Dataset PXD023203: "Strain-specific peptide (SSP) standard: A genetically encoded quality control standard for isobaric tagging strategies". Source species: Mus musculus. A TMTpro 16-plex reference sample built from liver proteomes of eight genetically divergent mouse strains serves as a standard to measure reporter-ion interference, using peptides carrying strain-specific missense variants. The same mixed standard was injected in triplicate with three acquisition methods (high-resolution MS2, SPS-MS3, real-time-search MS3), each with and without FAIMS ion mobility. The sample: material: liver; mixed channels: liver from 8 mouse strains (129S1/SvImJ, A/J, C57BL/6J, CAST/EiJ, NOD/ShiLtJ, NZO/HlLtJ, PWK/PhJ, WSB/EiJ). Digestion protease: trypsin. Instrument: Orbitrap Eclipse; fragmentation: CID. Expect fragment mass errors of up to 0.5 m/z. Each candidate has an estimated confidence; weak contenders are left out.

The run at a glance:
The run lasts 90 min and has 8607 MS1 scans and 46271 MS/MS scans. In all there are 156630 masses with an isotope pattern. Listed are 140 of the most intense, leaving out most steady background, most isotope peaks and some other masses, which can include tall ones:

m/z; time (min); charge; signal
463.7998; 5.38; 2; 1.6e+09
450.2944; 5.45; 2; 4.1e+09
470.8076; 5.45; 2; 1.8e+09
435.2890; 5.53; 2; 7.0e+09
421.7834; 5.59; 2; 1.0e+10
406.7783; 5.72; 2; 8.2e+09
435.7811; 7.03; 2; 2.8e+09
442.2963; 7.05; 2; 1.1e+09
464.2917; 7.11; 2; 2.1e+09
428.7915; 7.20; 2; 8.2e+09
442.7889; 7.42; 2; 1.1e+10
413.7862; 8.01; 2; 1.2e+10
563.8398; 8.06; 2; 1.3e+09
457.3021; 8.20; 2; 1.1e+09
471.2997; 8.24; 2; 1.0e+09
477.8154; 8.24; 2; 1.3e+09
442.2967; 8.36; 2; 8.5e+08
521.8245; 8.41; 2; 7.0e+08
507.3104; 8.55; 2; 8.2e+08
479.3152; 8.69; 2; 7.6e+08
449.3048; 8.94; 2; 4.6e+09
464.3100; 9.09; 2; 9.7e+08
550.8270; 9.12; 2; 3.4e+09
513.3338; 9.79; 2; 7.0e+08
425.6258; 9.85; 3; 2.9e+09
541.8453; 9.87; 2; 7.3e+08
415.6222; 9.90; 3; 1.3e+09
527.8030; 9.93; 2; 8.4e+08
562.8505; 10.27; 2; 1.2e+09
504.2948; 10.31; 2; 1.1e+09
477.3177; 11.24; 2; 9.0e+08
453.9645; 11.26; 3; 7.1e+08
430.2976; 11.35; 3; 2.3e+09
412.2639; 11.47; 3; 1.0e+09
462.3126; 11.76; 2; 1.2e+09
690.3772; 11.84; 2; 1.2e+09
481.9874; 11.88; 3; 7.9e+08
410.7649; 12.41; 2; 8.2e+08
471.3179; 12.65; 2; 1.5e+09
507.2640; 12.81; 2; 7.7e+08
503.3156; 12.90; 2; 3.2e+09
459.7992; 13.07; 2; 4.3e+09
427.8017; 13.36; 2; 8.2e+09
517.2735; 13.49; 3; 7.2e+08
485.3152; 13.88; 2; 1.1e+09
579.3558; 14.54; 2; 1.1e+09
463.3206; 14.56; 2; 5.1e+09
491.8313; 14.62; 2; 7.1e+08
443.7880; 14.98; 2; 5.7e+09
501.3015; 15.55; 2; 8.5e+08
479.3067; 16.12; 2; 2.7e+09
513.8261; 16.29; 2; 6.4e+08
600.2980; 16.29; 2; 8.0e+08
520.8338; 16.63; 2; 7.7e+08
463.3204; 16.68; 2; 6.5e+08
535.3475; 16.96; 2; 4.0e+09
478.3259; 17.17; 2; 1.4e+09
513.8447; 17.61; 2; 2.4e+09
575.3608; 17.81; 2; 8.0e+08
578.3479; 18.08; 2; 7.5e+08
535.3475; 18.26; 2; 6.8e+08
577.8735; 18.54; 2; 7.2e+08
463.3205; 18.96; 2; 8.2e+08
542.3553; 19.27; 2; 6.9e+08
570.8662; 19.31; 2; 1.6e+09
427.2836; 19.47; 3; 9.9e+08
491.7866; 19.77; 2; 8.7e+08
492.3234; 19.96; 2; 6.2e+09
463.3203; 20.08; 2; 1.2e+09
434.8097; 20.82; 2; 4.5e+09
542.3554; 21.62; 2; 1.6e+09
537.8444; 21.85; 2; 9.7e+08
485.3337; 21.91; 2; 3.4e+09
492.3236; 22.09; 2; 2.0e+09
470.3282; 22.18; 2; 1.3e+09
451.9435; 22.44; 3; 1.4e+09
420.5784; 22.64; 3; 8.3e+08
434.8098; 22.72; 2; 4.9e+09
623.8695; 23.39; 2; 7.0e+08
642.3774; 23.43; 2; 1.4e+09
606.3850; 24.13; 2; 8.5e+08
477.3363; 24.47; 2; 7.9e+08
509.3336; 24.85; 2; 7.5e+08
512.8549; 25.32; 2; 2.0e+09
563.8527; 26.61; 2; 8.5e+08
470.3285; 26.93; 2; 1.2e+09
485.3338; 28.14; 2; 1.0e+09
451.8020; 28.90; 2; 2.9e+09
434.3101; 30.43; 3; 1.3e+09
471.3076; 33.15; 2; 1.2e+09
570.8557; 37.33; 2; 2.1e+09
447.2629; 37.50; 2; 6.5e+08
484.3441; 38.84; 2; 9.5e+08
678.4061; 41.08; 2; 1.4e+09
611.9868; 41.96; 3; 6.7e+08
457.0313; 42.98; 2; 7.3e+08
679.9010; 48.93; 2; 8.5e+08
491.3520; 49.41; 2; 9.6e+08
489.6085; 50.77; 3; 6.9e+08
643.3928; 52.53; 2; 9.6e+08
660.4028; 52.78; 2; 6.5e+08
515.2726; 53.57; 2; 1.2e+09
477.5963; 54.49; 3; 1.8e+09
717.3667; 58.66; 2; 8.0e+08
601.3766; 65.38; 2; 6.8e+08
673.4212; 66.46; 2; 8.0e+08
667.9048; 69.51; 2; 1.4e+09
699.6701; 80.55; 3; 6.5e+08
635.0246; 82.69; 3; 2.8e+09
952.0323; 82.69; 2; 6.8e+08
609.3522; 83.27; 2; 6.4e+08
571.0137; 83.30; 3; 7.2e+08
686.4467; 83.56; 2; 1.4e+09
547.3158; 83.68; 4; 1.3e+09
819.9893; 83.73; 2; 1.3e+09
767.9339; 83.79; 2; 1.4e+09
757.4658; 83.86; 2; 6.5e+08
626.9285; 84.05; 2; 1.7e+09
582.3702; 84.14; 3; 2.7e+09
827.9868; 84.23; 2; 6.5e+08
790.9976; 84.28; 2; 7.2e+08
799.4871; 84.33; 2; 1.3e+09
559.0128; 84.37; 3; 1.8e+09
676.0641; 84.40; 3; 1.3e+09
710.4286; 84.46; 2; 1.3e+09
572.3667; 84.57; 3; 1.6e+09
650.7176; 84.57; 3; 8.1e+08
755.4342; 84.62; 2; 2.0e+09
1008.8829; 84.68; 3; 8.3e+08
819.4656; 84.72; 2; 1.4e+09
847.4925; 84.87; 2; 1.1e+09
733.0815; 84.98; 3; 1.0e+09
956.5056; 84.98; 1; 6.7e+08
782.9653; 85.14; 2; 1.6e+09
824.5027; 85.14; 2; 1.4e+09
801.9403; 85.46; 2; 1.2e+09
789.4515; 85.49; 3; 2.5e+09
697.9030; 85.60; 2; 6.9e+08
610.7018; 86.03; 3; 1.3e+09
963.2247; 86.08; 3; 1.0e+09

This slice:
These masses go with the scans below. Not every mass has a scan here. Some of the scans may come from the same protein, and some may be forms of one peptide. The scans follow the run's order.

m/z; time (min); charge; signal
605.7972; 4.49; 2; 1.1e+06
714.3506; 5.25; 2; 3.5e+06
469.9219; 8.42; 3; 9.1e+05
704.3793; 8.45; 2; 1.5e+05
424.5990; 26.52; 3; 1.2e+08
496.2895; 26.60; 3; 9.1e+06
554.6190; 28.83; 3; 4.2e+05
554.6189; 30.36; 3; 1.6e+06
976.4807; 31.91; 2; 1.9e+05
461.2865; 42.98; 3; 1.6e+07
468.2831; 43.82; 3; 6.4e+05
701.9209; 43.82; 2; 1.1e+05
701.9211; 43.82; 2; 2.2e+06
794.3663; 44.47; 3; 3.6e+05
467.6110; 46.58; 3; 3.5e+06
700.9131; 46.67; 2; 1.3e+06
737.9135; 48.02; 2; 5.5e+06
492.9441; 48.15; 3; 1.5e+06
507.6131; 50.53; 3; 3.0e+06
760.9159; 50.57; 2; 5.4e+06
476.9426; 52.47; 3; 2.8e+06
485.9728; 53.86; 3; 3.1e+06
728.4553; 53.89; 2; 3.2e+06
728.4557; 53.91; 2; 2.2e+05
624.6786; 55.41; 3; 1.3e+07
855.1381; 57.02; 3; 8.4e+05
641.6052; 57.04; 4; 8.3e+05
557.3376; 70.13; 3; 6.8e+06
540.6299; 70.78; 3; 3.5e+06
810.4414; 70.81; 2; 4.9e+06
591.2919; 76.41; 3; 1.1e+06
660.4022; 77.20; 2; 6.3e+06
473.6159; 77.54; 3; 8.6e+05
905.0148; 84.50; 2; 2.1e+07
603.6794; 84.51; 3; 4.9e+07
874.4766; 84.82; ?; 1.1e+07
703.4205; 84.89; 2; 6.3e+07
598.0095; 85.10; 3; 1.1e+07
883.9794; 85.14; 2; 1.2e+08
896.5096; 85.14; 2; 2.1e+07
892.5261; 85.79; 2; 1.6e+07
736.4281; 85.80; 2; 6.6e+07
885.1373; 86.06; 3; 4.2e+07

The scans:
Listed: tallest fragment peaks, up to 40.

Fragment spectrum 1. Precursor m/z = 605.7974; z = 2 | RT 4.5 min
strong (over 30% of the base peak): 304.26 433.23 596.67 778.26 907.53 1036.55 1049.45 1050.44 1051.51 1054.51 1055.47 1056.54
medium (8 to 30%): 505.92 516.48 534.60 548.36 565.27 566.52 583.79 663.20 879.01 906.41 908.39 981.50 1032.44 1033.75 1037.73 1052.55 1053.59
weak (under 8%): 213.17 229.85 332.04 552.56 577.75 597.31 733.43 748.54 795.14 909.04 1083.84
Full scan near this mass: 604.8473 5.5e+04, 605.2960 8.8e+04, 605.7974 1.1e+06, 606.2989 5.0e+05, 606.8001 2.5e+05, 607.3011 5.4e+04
Fragment matches:
- y2 +ER, 304.26
- y3 +E, 433.23
- y4 +D, 548.36
- y6 +AE, 748.54
- b6, 907.53
- b7 +E, 1036.55
- b3-H2O, 516.48
- precursor-H2O^2, 596.67
- b6+i, 908.39
- b7+i, 1037.73
Peptide: [TMTpro]-GTAEDEER
Probability: 99%

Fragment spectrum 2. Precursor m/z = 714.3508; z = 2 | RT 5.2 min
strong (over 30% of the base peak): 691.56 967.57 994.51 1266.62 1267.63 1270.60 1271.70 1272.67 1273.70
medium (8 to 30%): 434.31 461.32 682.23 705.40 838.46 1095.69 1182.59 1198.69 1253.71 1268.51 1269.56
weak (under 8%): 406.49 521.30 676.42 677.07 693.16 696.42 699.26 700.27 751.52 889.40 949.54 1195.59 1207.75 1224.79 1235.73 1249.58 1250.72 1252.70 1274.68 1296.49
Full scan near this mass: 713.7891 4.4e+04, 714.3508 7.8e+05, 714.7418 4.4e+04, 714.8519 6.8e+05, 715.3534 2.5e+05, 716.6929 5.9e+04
Fragment matches:
- y4, 461.32
- y9, 994.51
- b1 +[TMTpro]-E, 434.31
- b2 +S, 521.30
- b5 +TTS[Formyl], 838.46
- b6 +E, 967.57
- b7 +Q, 1095.69
- b8 +S, 1182.59
- b9 +A, 1253.71
- y8-H2O, 889.40
- b6-H2O, 949.54
- b9-H2O, 1235.73
- y6 or b4-H2O, 705.40
Peptide: [TMTpro]-ESTTS[Formyl]EQSAR
Probability: 35%
Lower-ranked matches: [TMTpro]-EST[Formyl]TSEQSAR (25%); [TMTpro]-ESTT[Formyl]SEQSAR (25%)
Localization is not certain.

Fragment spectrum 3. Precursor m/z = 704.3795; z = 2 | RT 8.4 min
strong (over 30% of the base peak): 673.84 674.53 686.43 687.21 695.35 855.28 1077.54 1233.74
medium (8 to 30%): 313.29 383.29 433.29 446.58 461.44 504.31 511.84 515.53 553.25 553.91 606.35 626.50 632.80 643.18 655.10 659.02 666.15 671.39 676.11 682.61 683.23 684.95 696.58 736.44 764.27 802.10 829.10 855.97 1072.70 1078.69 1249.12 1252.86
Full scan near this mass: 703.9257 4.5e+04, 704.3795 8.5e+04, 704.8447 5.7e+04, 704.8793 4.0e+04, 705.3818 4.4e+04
Fragment matches:
- b3 +[TMTpro]-TAE, 606.35
- b7, 1077.54
- b8 +R, 1233.74
- y2-H2O, 313.29
- precursor-H2O^2, 695.35
- b7+i, 1078.69
Peptide: [TMTpro]-TAEENLDRR
Probability: 95%

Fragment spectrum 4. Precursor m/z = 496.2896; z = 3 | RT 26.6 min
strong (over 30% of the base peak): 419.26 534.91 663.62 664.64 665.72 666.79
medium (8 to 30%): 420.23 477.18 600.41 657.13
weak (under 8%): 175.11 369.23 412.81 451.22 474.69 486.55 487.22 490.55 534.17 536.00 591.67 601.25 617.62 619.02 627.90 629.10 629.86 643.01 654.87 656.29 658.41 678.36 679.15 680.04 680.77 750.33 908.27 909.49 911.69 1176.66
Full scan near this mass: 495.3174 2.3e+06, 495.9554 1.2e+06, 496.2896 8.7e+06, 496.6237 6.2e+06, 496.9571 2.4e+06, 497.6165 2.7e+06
Fragment matches:
- y1 +R, 175.11
- y3 +ML, 419.26
- y4 +D, 534.17
- y6 +SE, 750.33
- b1^2 +[TMTpro]-K[TMTpro], 369.23
- b2^2 +S, 412.81
- b3^2 +E, 477.18
- b4^2 +D, 534.91
- b5^2 +M, 600.41
- b6^2 +L, 657.13
- y3+i, 420.23
Peptide: [TMTpro]-K[TMTpro]SEDMLR
Probability: 99%

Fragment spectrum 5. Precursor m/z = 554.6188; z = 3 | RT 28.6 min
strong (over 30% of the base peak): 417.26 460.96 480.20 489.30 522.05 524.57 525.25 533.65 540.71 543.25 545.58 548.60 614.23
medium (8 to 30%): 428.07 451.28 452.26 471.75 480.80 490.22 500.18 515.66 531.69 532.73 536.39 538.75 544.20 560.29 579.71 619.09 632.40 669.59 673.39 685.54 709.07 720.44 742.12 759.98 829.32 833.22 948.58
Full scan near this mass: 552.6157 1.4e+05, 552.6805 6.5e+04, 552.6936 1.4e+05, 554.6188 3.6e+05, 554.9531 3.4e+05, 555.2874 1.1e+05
Fragment matches: no assignments
Peptide: none found

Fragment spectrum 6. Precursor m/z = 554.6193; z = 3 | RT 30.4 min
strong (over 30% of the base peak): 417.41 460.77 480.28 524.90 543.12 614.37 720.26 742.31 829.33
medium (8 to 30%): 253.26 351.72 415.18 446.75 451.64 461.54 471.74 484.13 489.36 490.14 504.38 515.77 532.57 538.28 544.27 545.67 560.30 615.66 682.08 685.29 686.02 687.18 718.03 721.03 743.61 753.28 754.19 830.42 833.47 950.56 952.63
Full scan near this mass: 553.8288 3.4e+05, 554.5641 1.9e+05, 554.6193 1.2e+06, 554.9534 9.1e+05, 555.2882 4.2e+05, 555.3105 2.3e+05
Fragment matches:
- y5, 543.12
- y6 +A, 614.37
- y7 +A, 685.29
- y8 +G, 742.31
- y9 +S, 829.33
- y9^2, 415.18
- y10^2 +L, 471.74
- b2 +[TMTpro]-AQ, 504.38
- b4 +SE, 720.26
- b5 +L, 833.47
- b5^2, 417.41
- b6^2 +S, 460.77
- b7^2 +G, 489.36
- b8^2 +A, 524.90
- b9^2 +A, 560.30
- b7-H2O^2, 480.28
- b8-H2O^2, 515.77
- y5+i, 544.27
- y9+i, 830.42
Peptide: [TMTpro]-AQSELSGAAD[Dehydrated]EAAR
Probability: 35%
Lower-ranked matches: [TMTpro]-AQSELSGAADE[Dehydrated]AAR (25%)
Localization is not certain.

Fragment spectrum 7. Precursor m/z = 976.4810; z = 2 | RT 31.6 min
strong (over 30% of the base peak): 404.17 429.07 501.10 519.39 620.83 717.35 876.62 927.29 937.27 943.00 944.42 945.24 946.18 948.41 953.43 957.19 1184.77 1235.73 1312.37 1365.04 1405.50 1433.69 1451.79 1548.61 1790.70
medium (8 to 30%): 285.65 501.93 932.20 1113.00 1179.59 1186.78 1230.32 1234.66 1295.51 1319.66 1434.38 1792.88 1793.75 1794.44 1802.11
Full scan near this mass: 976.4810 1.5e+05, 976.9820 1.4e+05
Fragment matches:
- y4, 501.10
- y6 +SE, 717.35
- y12, 1319.66
- y13 +N, 1433.69
- y14 +D, 1548.61
- b2 +[TMTpro]-VD, 519.39
- b6, 948.41
- b9 +TGE, 1235.73
- b11 +SE, 1451.79
- y3 or b1, 404.17
Peptide: [TMTpro]-VDNS[Formyl]SLTGESEPQTR
Probability: 50%
Lower-ranked matches: [TMTpro]-VDNSS[Formyl]LTGESEPQTR (40%)
Localization is not certain.

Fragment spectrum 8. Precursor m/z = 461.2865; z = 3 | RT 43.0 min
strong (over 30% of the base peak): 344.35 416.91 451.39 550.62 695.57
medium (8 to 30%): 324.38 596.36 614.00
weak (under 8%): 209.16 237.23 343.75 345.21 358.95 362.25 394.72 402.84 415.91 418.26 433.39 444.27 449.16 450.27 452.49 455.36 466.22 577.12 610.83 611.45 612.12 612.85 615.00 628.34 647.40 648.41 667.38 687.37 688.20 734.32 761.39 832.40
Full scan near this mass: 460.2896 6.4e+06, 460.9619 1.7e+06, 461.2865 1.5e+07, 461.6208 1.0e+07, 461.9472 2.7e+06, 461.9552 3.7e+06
Fragment matches:
- y1 +K[TMTpro], 451.39
- y2 +V, 550.62
- y3 +H, 687.37
- y3^2, 344.35
- b2 +[TMTpro]-GS, 449.16
- b3 +F, 596.36
- b4 +V, 695.57
- b5^2 +H, 416.91
- b6^2 +V, 466.22
- y1-H2O, 433.39
- y1+i, 452.49
- y3+i, 688.20
Peptide: [TMTpro]-GSFVHVK[TMTpro]
Probability: 99%

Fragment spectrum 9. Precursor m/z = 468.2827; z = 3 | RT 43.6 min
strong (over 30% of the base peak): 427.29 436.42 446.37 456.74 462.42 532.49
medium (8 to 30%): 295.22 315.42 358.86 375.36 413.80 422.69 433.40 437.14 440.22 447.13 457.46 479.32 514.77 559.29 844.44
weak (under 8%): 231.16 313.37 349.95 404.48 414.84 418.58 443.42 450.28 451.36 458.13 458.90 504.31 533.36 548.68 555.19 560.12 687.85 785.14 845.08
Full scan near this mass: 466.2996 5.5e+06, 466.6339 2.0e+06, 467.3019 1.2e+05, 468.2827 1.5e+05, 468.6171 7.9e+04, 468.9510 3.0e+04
Fragment matches:
- y3 +VTR, 375.36
- y4 +A, 446.37
- y8^2, 436.42
- b1 +[TMTpro]-Q, 433.40
- b2 +V, 532.49
- b3^2 +P, 315.42
- b4^2 +S, 358.86
- b5 +Q, 844.44
- b5^2, 422.69
- b6^2 +I, 479.32
- b7^2 +A, 514.77
- b5-H2O^2, 413.80
- precursor-H2O^3, 462.42
- b2+i, 533.36
Peptide: [TMTpro]-QVPSQIAVTR
Probability: 99%

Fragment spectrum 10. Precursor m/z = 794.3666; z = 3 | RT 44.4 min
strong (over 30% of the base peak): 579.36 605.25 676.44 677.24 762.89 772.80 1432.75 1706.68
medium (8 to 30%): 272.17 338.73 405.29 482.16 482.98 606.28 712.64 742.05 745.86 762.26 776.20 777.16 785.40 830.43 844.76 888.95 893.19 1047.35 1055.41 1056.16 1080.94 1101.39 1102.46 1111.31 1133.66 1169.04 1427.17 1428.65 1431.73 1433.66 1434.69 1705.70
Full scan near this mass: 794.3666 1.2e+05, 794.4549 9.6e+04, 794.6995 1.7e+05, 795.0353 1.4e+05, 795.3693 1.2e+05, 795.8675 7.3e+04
Fragment matches:
- y2 +PR, 272.17
- y4 +PL, 482.16
- y5 +P, 579.36
- y6 +P, 676.44
- y6^2, 338.73
- y14^2, 776.20
- y17^2 +PGA, 888.95
- b3 +[TMTpro]-GDQ, 605.25
- b6 +PGA, 830.43
- b14, 1705.70
- b18^2, 1055.41
- b3+i, 606.28
- b14+i, 1706.68
Peptide: [TMTpro]-GDQPGAS[Formyl]GDNDDDEPPPLPR
Probability: 35%

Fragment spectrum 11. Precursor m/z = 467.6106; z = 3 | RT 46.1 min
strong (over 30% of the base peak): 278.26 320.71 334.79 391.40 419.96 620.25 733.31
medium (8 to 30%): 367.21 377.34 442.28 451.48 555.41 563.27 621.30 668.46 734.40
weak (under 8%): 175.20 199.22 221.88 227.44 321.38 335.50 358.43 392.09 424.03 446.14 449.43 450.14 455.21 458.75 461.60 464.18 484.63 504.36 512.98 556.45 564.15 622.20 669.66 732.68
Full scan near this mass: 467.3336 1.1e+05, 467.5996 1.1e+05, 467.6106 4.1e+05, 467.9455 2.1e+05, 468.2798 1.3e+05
Fragment matches:
- y1 +R, 175.20
- y3 +SD, 377.34
- y4 +S, 464.18
- y5 +V, 563.27
- y6 +G, 620.25
- y7 +I, 733.31
- y7^2, 367.21
- b1 +[TMTpro]-H, 442.28
- b2 +L, 555.41
- b2^2, 278.26
- b3 +I, 668.46
- b3^2, 334.79
- b4^2 +I, 391.40
- b5^2 +G, 419.96
- b7^2 +VS, 512.98
- y4-H2O, 446.14
- y5+i, 564.15
- y6+i, 621.30
- y7+i, 734.40
Peptide: [TMTpro]-HLIIGVSSDR
Probability: 99%

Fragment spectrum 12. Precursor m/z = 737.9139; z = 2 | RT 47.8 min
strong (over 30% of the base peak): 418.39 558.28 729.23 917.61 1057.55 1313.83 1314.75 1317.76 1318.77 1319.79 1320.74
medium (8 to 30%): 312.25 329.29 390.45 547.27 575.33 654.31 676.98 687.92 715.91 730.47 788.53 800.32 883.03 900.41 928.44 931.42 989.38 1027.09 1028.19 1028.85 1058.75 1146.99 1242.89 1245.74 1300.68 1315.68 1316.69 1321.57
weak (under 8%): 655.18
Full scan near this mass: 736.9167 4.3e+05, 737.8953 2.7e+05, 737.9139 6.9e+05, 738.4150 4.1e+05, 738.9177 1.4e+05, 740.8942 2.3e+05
Fragment matches:
- y3 +PGR, 329.29
- y6 +AGT, 558.28
- y8 +IE, 800.32
- y9 +Q, 928.44
- y10 +E, 1057.55
- b1 +[TMTpro]-I, 418.39
- b2 +E, 547.27
- b4 +QI, 788.53
- b5 +E, 917.61
- b10, 1300.68
- y3-NH3, 312.25
- b5-NH3, 900.41
- a1, 390.45
- precursor-H2O^2, 729.23
- y10+i, 1058.75
Peptide: [TMTpro]-IEQIEAGTPGR
Probability: 99%

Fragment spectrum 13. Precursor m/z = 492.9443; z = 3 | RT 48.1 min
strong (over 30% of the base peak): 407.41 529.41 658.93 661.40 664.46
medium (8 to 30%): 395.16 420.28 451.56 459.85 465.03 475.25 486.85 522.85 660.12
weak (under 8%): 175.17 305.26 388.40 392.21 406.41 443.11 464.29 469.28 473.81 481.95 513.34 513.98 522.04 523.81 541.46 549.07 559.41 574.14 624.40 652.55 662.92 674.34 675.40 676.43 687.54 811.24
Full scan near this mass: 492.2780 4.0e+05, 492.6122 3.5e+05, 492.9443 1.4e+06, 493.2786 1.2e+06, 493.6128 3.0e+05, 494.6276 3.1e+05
Fragment matches: no assignments
Peptide: no reliable match

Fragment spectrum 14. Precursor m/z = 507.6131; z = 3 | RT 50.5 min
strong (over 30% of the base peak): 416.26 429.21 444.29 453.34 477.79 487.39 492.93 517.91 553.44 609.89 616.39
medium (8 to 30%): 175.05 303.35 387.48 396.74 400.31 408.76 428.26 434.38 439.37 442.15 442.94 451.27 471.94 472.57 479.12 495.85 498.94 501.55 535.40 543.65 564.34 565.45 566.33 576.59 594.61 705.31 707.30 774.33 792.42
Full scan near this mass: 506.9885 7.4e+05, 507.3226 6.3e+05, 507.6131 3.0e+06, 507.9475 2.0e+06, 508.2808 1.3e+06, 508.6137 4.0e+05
Fragment matches:
- y1 +R, 175.05
- y2 +Q, 303.35
- y3 +I, 416.26
- y4 +A, 487.39
- y5 +E, 616.39
- y7^2 +SI, 408.76
- b4, 705.31
- b5 +S, 792.42
- b5^2, 396.74
- b6^2 +I, 453.34
- b7^2 +E, 517.91
- b8^2 +A, 553.44
- b9^2 +I, 609.89
- b6-H2O^2, 444.29
Peptide: [TMTpro]-GDVESIEAIQR
Probability: 99%

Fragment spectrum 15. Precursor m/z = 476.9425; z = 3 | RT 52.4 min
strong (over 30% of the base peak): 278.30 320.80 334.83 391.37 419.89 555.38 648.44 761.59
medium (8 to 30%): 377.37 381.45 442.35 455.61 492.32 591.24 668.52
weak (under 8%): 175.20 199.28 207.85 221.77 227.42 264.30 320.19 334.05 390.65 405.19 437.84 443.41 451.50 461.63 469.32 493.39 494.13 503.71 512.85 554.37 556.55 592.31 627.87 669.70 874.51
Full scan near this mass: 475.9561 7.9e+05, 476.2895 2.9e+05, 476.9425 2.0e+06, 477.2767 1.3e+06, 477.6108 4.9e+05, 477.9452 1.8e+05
Compared with scan 11, this peptide measures about 28.00 Da heavier. Shared peaks include that scan's b2, b2^2, b3, b3^2, b4^2, b5^2, b7^2 and y1. Shifted by that mass: that scan's y3 to 405.19, y4 to 492.32, y5 to 591.24, y6 to 648.44, y7 to 761.59.
Fragment matches:
- y1 +R, 175.20
- y3 +S[Formyl]D, 405.19
- y4 +S, 492.32
- y5 +V, 591.24
- y6 +G, 648.44
- y7 +I, 761.59
- y7^2, 381.45
- y8 +I, 874.51
- y8^2, 437.84
- b1 +[TMTpro]-H, 442.35
- b1^2, 221.77
- b2 +L, 555.38
- b2^2, 278.30
- b3 +I, 668.52
- b3^2, 334.83
- b4^2 +I, 391.37
- b5^2 +G, 419.89
- b6^2 +V, 469.32
- b7^2 +S, 512.85
- b9^2 +S[Formyl]D, 627.87
- b1+i, 443.41
- y4+i, 493.39
- b2+i, 556.55
- y5+i, 592.31
- b3+i, 669.70
Peptide: [TMTpro]-HLIIGVSS[Formyl]DR
Probability: 80%

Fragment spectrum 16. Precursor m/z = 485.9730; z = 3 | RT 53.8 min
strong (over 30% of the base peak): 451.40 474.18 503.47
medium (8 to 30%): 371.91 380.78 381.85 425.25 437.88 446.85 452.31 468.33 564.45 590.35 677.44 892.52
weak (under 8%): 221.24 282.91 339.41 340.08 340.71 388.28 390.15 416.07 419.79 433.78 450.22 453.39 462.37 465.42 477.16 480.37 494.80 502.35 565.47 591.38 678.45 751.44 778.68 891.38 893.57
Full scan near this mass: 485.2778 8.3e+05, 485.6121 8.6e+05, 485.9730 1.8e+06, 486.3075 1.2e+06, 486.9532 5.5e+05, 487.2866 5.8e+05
Fragment matches:
- y1 +K[TMTpro], 451.40
- y2 +I, 564.45
- y2^2, 282.91
- y5^2 +STN, 433.78
- b3 +[TMTpro]-TAI, 590.35
- b4 +S, 677.44
- b4^2, 339.41
- b6 +TN, 892.52
- b6^2, 446.85
- b7^2 +I, 503.47
- b5-H2O^2, 380.78
- b6-H2O^2, 437.88
- y5-NH3^2 or y5-H2O^2, 425.25
- y1+i, 452.31
- y2+i, 565.47
- b3+i, 591.38
- b6+i, 893.57
Peptide: [TMTpro]-TAISTNIK[TMTpro]
Probability: 99%

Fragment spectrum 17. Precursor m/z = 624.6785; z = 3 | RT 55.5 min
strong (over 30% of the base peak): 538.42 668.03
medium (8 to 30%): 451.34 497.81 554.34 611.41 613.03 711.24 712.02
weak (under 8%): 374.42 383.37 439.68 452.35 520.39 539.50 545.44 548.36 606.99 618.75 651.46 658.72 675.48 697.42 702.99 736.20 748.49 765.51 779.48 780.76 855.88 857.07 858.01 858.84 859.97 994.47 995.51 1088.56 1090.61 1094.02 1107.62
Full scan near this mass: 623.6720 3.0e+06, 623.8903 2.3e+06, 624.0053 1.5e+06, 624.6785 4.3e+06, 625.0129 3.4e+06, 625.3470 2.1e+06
Fragment matches:
- y1 +K[TMTpro], 451.34
- y2 +S, 538.42
- y3 +L, 651.46
- y4 +N, 765.51
- y4^2, 383.37
- b7, 994.47
- b7^2, 497.81
- b8 +I, 1107.62
- b8^2, 554.34
- b9^2 +N, 611.41
- b10^2 +L, 668.03
- b11^2 +S, 711.24
- y4-NH3, 748.49
- y1+i, 452.35
- y2+i, 539.50
- b7+i, 995.51
Peptide: [TMTpro]-GGTSEEEINLSK[TMTpro]
Probability: 99%

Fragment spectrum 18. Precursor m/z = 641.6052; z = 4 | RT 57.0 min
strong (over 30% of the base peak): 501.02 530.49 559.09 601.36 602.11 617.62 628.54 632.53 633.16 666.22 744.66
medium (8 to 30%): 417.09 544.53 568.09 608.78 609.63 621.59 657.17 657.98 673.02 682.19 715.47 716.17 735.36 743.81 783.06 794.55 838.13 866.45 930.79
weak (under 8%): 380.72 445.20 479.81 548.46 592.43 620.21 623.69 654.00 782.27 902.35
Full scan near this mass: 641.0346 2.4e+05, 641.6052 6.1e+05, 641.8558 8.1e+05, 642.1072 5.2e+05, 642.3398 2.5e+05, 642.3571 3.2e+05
Fragment matches:
- y2 +PK[TMTpro], 548.46
- y5^2 +GAR, 417.09
- y7^2 +PA, 501.02
- y8^2 +S, 544.53
- y9^2 +N, 601.36
- y10^2 +E, 666.22
- y11^2 +V, 715.47
- y12^2 +G, 743.81
- y13^2 +T, 794.55
- y14^2 +S, 838.13
- y14^3, 559.09
- y15^2 +E, 902.35
- b9^2, 617.62
- b10^2 +E, 682.19
- b12^2 +NS, 782.27
- b14^2 +PA, 866.45
- b16^2 +GA, 930.79
- y9-H2O^2, 592.43
- b10-H2O^2, 673.02
Peptide: [TMTpro]-VNLEESTGVENSPAGARPK[TMTpro]
Probability: 99%

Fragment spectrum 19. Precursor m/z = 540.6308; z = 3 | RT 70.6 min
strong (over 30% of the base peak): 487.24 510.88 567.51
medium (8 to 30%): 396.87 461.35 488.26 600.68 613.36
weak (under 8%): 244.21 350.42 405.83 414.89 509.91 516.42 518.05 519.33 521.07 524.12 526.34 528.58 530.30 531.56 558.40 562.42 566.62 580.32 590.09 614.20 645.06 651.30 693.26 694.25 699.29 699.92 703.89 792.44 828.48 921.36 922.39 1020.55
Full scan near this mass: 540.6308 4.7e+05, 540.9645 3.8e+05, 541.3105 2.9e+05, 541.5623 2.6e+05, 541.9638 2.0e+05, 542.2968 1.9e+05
Fragment matches:
- y4, 487.24
- y4^2, 244.21
- y6 +VL, 699.29
- y6^2, 350.42
- y7 +E, 828.48
- y7^2, 414.89
- b3 +[TMTpro]-AGE, 562.42
- b4 +M, 693.26
- b5 +V, 792.44
- b5^2, 396.87
- b6 +E, 921.36
- b6^2, 461.35
- b7 +V, 1020.55
- b7^2, 510.88
- b8^2 +L, 567.51
- y4+i, 488.26
- b6+i, 922.39
Peptide: [TMTpro]-AGEMVEVLPSQR
Probability: 99%

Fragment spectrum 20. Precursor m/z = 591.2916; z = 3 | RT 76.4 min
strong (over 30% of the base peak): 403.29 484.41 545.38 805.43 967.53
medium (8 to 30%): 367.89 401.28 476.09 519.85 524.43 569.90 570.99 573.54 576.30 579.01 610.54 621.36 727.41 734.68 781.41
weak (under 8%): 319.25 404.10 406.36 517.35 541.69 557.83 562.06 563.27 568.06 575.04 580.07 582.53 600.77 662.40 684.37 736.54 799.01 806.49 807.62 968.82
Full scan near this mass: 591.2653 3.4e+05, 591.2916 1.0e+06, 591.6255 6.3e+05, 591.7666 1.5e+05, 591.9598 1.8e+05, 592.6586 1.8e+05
Fragment matches:
- y3 +GSR, 319.25
- y4 +S, 406.36
- y9, 967.53
- y9^2, 484.41
- y10^2 +A, 519.85
- y11^2 +L, 576.30
- b4, 621.36
- b5^2 +L, 367.89
- b6 +A, 805.43
- b6^2, 403.29
- b8^2 +PM, 517.35
- b9^2 +D, 575.04
- b10^2 +A, 610.54
- b12^2 +FS, 727.41
- b6+i, 806.49
Peptide: [TMTpro]-SDGGLAPMDAFSGSR
Probability: 90%

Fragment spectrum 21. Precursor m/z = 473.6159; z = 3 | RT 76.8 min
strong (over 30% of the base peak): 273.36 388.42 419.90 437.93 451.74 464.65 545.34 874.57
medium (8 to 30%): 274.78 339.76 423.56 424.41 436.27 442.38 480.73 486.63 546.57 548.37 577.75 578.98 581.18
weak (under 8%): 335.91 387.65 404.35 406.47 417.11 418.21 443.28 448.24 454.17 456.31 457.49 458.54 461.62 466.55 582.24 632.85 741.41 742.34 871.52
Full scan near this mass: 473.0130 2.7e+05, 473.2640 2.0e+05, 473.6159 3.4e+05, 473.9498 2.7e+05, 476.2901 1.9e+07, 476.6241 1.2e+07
Fragment matches:
- y4, 448.24
- y5 +P, 545.34
- y5^2, 273.36
- y7 +PV, 741.41
- y8^2 +P, 419.90
- b1 +[TMTpro]-I, 418.21
- b2 +Y, 581.18
- b3^2 +P, 339.76
- b4^2 +P, 388.42
- b5 +V, 874.57
- b5^2, 437.93
- b6^2 +P, 486.63
- b2+i, 582.24
Peptide: [TMTpro]-IYPPVPSVSR
Probability: 99%

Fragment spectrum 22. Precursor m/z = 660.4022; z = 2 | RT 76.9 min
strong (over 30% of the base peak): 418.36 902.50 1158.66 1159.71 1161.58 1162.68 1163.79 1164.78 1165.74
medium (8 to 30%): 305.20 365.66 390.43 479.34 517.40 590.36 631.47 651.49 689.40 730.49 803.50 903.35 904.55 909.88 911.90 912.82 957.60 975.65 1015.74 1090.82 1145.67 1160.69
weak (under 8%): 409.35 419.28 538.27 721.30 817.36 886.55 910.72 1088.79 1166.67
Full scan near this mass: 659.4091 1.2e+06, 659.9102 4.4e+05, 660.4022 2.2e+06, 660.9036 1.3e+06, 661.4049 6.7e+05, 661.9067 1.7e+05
Fragment matches:
- y6, 590.36
- y7 +V, 689.40
- y8 +N, 803.50
- y9 +V, 902.50
- b1 +[TMTpro]-I, 418.36
- b2 +V, 517.40
- b3 +N, 631.47
- b4 +V, 730.49
- b5 +S, 817.36
- b7 +SA, 975.65
- b8 +L, 1088.79
- b9 +G, 1145.67
- b6-H2O, 886.55
- b7-H2O, 957.60
- a1, 390.43
- precursor-H2O^2, 651.49
- b1+i, 419.28
- y9+i, 903.35
Peptide: [TMTpro]-IVNVSSALGR
Probability: 99%

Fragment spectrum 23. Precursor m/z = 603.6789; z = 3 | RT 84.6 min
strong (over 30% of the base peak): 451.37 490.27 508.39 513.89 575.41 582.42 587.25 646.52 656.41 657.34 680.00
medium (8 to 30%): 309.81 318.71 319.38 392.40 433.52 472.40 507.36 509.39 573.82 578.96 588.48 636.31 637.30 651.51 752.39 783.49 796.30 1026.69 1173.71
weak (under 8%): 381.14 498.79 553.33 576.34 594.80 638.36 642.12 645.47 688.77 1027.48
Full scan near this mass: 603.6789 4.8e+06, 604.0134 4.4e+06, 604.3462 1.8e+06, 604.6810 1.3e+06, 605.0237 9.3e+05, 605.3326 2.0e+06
Fragment matches:
- y1 +K[TMTpro], 451.37
- y2 +G, 508.39
- y3 +Q, 636.31
- y3^2, 318.71
- y4 +F, 783.49
- y4^2, 392.40
- y8^2, 582.42
- b3 +[TMTpro]-PML, 646.52
- b7, 1026.69
- b7^2, 513.89
- b8 +F, 1173.71
- b8^2, 587.25
- b9^2 +Q, 651.51
- b10^2 +G, 680.00
- y2+i, 509.39
Peptide: [TMTpro]-PMLPPDAFQGK[TMTpro]
Probability: 99%

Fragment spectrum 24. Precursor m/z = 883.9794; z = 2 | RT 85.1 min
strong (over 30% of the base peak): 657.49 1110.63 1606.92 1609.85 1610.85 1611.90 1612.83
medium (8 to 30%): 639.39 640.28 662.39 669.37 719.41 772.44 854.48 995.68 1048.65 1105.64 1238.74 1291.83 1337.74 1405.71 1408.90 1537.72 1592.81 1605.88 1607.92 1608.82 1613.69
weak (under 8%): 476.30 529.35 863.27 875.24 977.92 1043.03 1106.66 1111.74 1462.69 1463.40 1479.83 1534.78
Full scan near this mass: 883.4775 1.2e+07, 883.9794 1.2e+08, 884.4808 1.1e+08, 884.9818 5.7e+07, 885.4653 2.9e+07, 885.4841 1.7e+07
Fragment matches:
- y5, 529.35
- y6 +Q, 657.49
- y7 +D, 772.44
- y9 +YL, 1048.65
- y10 +G, 1105.64
- y11 +W, 1291.83
- y12 +N, 1405.71
- b2 +[TMTpro]-GN, 476.30
- b3 +W, 662.39
- b4 +G, 719.41
- b6 +YL, 995.68
- b7 +D, 1110.63
- b8 +Q, 1238.74
- b9 +V, 1337.74
- b10 +A, 1408.90
- b11 +A, 1479.83
- b12 +L, 1592.81
- y6-H2O, 639.39
- b11-NH3, 1462.69
- a5, 854.48
- precursor-H2O^2, 875.24
- y10+i, 1106.66
- b7+i, 1111.74
Peptide: [TMTpro]-GNWGYLDQVAALR
Probability: 99%

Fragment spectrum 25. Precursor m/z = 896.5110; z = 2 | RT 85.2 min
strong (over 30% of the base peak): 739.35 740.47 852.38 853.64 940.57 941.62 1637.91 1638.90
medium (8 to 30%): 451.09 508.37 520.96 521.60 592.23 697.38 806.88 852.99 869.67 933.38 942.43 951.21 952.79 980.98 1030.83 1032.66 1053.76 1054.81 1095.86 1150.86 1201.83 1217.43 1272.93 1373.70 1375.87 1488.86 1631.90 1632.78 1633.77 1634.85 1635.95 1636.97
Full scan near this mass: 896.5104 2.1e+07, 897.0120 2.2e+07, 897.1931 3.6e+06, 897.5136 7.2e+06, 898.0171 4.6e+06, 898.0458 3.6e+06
Fragment matches:
- y1 +K[TMTpro], 451.09
- y2 +G, 508.37
- y6, 940.57
- y7 +L, 1053.76
- b3 +[TMTpro]-SEA, 592.23
- b4 +F, 739.35
- b5 +L, 852.38
Peptide: [TMTpro]-SEAFLPFSTGK[TMTpro]
Probability: 99%

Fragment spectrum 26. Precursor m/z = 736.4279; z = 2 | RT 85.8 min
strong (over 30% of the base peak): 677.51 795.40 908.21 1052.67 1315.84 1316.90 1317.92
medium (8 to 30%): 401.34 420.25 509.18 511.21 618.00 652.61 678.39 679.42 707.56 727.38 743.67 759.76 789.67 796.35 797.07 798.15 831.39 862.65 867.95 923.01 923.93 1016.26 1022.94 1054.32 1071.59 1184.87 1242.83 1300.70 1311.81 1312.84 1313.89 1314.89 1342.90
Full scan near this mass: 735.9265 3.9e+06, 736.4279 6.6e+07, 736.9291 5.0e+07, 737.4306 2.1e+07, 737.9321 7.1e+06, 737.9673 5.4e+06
Fragment matches:
- y3 +LLR, 401.34
- y5 +IY, 677.51
- y8 +FID, 1052.67
- b1 +[TMTpro]-D, 420.25
- b4 +FID, 795.40
- b6 +IY, 1071.59
- precursor-H2O^2, 727.38
- y5+i, 678.39
- b4+i, 796.35
Peptide: [TMTpro]-DFIDIYLLR
Probability: 95%

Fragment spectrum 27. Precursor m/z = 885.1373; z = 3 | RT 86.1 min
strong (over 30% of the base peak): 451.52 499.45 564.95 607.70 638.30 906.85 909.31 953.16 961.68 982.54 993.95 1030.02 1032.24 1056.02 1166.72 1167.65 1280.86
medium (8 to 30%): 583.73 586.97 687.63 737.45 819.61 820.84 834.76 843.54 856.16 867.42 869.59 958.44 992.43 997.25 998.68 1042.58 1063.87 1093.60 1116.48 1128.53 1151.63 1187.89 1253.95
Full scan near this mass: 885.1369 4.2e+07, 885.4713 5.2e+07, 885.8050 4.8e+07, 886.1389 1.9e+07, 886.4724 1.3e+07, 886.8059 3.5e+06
Fragment matches:
- y10, 1166.72
- y10^2, 583.73
- b6, 997.25
- b7 +M, 1128.53
- y7-H2O, 867.42
- b12-H2O^2, 819.61
- b17-H2O^2, 1093.60
- y8 or b15^2, 998.68
Peptide: [TMTpro]-EMLGDFMFVIPALQVAHFQR
Probability: 90%

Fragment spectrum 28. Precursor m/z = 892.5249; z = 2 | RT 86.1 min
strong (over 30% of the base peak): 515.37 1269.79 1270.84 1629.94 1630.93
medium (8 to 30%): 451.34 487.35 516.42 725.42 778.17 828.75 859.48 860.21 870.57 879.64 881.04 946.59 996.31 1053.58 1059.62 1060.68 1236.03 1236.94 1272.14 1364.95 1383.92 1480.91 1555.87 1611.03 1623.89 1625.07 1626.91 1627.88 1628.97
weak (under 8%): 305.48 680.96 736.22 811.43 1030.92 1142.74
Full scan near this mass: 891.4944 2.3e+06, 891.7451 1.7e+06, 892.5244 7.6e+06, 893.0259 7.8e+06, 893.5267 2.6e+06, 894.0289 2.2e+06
Fragment matches:
- y8, 946.59
- y9 +L, 1059.62
- y11 +PL, 1269.79
- b2 +[TMTpro]-PL, 515.37
- b4 +PL, 725.42
- a2, 487.35
- b2+i, 516.42
Peptide: [TMTpro]-PLPLLGNLLQMDR
Probability: 70%

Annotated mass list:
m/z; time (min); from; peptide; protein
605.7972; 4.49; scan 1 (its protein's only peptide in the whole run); [TMTpro]-GTAEDEER; Carnmt1 (rests on one peptide)
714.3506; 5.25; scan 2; [TMTpro]-ESTTS[Formyl]EQSAR (site uncertain); Atp5f1c
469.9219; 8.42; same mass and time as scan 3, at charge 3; [TMTpro]-TAEENLDRR; Gpd2
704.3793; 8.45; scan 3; [TMTpro]-TAEENLDRR; Gpd2
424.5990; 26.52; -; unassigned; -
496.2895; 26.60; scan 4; [TMTpro]-K[TMTpro]SEDMLR; Sec14l4
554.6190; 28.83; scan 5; unassigned; -
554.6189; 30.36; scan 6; [TMTpro]-AQSELSGAAD[Dehydrated]EAAR (only a guess); Atp5f1d, if the peptide is right
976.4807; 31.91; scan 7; [TMTpro]-VDNS[Formyl]SLTGESEPQTR (site uncertain); Atp1a1 (or a close relative)
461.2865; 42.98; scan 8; [TMTpro]-GSFVHVK[TMTpro]; Ces2a
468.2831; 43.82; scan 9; [TMTpro]-QVPSQIAVTR; Lrpprc
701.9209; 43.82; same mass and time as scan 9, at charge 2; [TMTpro]-QVPSQIAVTR; Lrpprc
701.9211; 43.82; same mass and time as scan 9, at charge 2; [TMTpro]-QVPSQIAVTR; Lrpprc
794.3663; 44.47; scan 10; [TMTpro]-GDQPGAS[Formyl]GDNDDDEPPPLPR (only a guess); Pgrmc1, if the peptide is right
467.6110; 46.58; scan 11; [TMTpro]-HLIIGVSSDR; Atp5f1c
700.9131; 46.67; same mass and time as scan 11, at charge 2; [TMTpro]-HLIIGVSSDR; Atp5f1c
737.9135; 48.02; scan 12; [TMTpro]-IEQIEAGTPGR; Txnrd1
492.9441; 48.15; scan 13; unassigned; -
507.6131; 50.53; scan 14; [TMTpro]-GDVESIEAIQR; Lrpprc
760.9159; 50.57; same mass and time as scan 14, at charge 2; [TMTpro]-GDVESIEAIQR; Lrpprc
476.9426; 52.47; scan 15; [TMTpro]-HLIIGVSS[Formyl]DR (uncertain); Atp5f1c, if the peptide is right
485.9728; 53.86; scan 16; [TMTpro]-TAISTNIK[TMTpro]; Oplah
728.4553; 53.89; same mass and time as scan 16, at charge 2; [TMTpro]-TAISTNIK[TMTpro]; Oplah
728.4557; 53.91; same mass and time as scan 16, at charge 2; [TMTpro]-TAISTNIK[TMTpro]; Oplah
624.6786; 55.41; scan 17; [TMTpro]-GGTSEEEINLSK[TMTpro]; Ces1e
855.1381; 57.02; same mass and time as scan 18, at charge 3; [TMTpro]-VNLEESTGVENSPAGARPK[TMTpro]; Scfd1
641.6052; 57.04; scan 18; [TMTpro]-VNLEESTGVENSPAGARPK[TMTpro]; Scfd1
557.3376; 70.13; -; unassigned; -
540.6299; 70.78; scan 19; [TMTpro]-AGEMVEVLPSQR; Sec14l4
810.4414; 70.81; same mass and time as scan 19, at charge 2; [TMTpro]-AGEMVEVLPSQR; Sec14l4
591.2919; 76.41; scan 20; [TMTpro]-SDGGLAPMDAFSGSR; Oplah
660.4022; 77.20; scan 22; [TMTpro]-IVNVSSALGR; Hsd17b6
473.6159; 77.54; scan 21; [TMTpro]-IYPPVPSVSR; Cyp4a12a (or a close relative)
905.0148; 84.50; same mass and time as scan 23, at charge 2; [TMTpro]-PMLPPDAFQGK[TMTpro]; Decr1
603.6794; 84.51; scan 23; [TMTpro]-PMLPPDAFQGK[TMTpro]; Decr1
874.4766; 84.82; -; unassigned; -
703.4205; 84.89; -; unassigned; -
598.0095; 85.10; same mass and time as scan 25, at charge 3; [TMTpro]-SEAFLPFSTGK[TMTpro]; a variant or close relative of Cyp2b10
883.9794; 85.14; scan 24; [TMTpro]-GNWGYLDQVAALR; Ces2a (or a close relative)
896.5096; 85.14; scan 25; [TMTpro]-SEAFLPFSTGK[TMTpro]; a variant or close relative of Cyp2b10
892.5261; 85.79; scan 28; [TMTpro]-PLPLLGNLLQMDR (uncertain); Cyp2b10 (or a close relative), if the peptide is right
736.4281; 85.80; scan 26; [TMTpro]-DFIDIYLLR; Cyp2b10
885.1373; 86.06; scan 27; [TMTpro]-EMLGDFMFVIPALQVAHFQR; Ces2a

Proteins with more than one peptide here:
- Scans 2 and 11: 2 peptides of ATP synthase F(1) complex subunit gamma, mitochondrial (Atp5f1c, Q91VR2). These scans cover residues 91-100 and 244-253 of its 298 residues. Scan 15 may belong here too.
- Scans 4 and 19: 2 peptides of SEC14-like protein 4 (Sec14l4, Q8R0F9). These scans cover residues 51-57 and 330-341 of its 403 residues.
- Scans 8, 24 and 27: 3 peptides of Pyrethroid hydrolase Ces2a (Ces2a, Q8QZR3). These scans cover residues 43-49, 193-205 and 408-427 of its 558 residues. 1 of the peptides could also come from a close relative.
- Scans 9 and 14: 2 peptides of Leucine-rich PPR motif-containing protein, mitochondrial (Lrpprc, Q6PB66). These scans cover residues 1134-1143 and 1152-1162 of its 1392 residues.
- Scans 16 and 20: 2 peptides of 5-oxoprolinase (Oplah, Q8K010). These scans cover residues 270-284 and 759-766 of its 1288 residues.
- Scans 25 and 26: 2 peptides of Cytochrome P450 2B10 (Cyp2b10, P12791) or of its close relatives. Scan 28 may belong here too.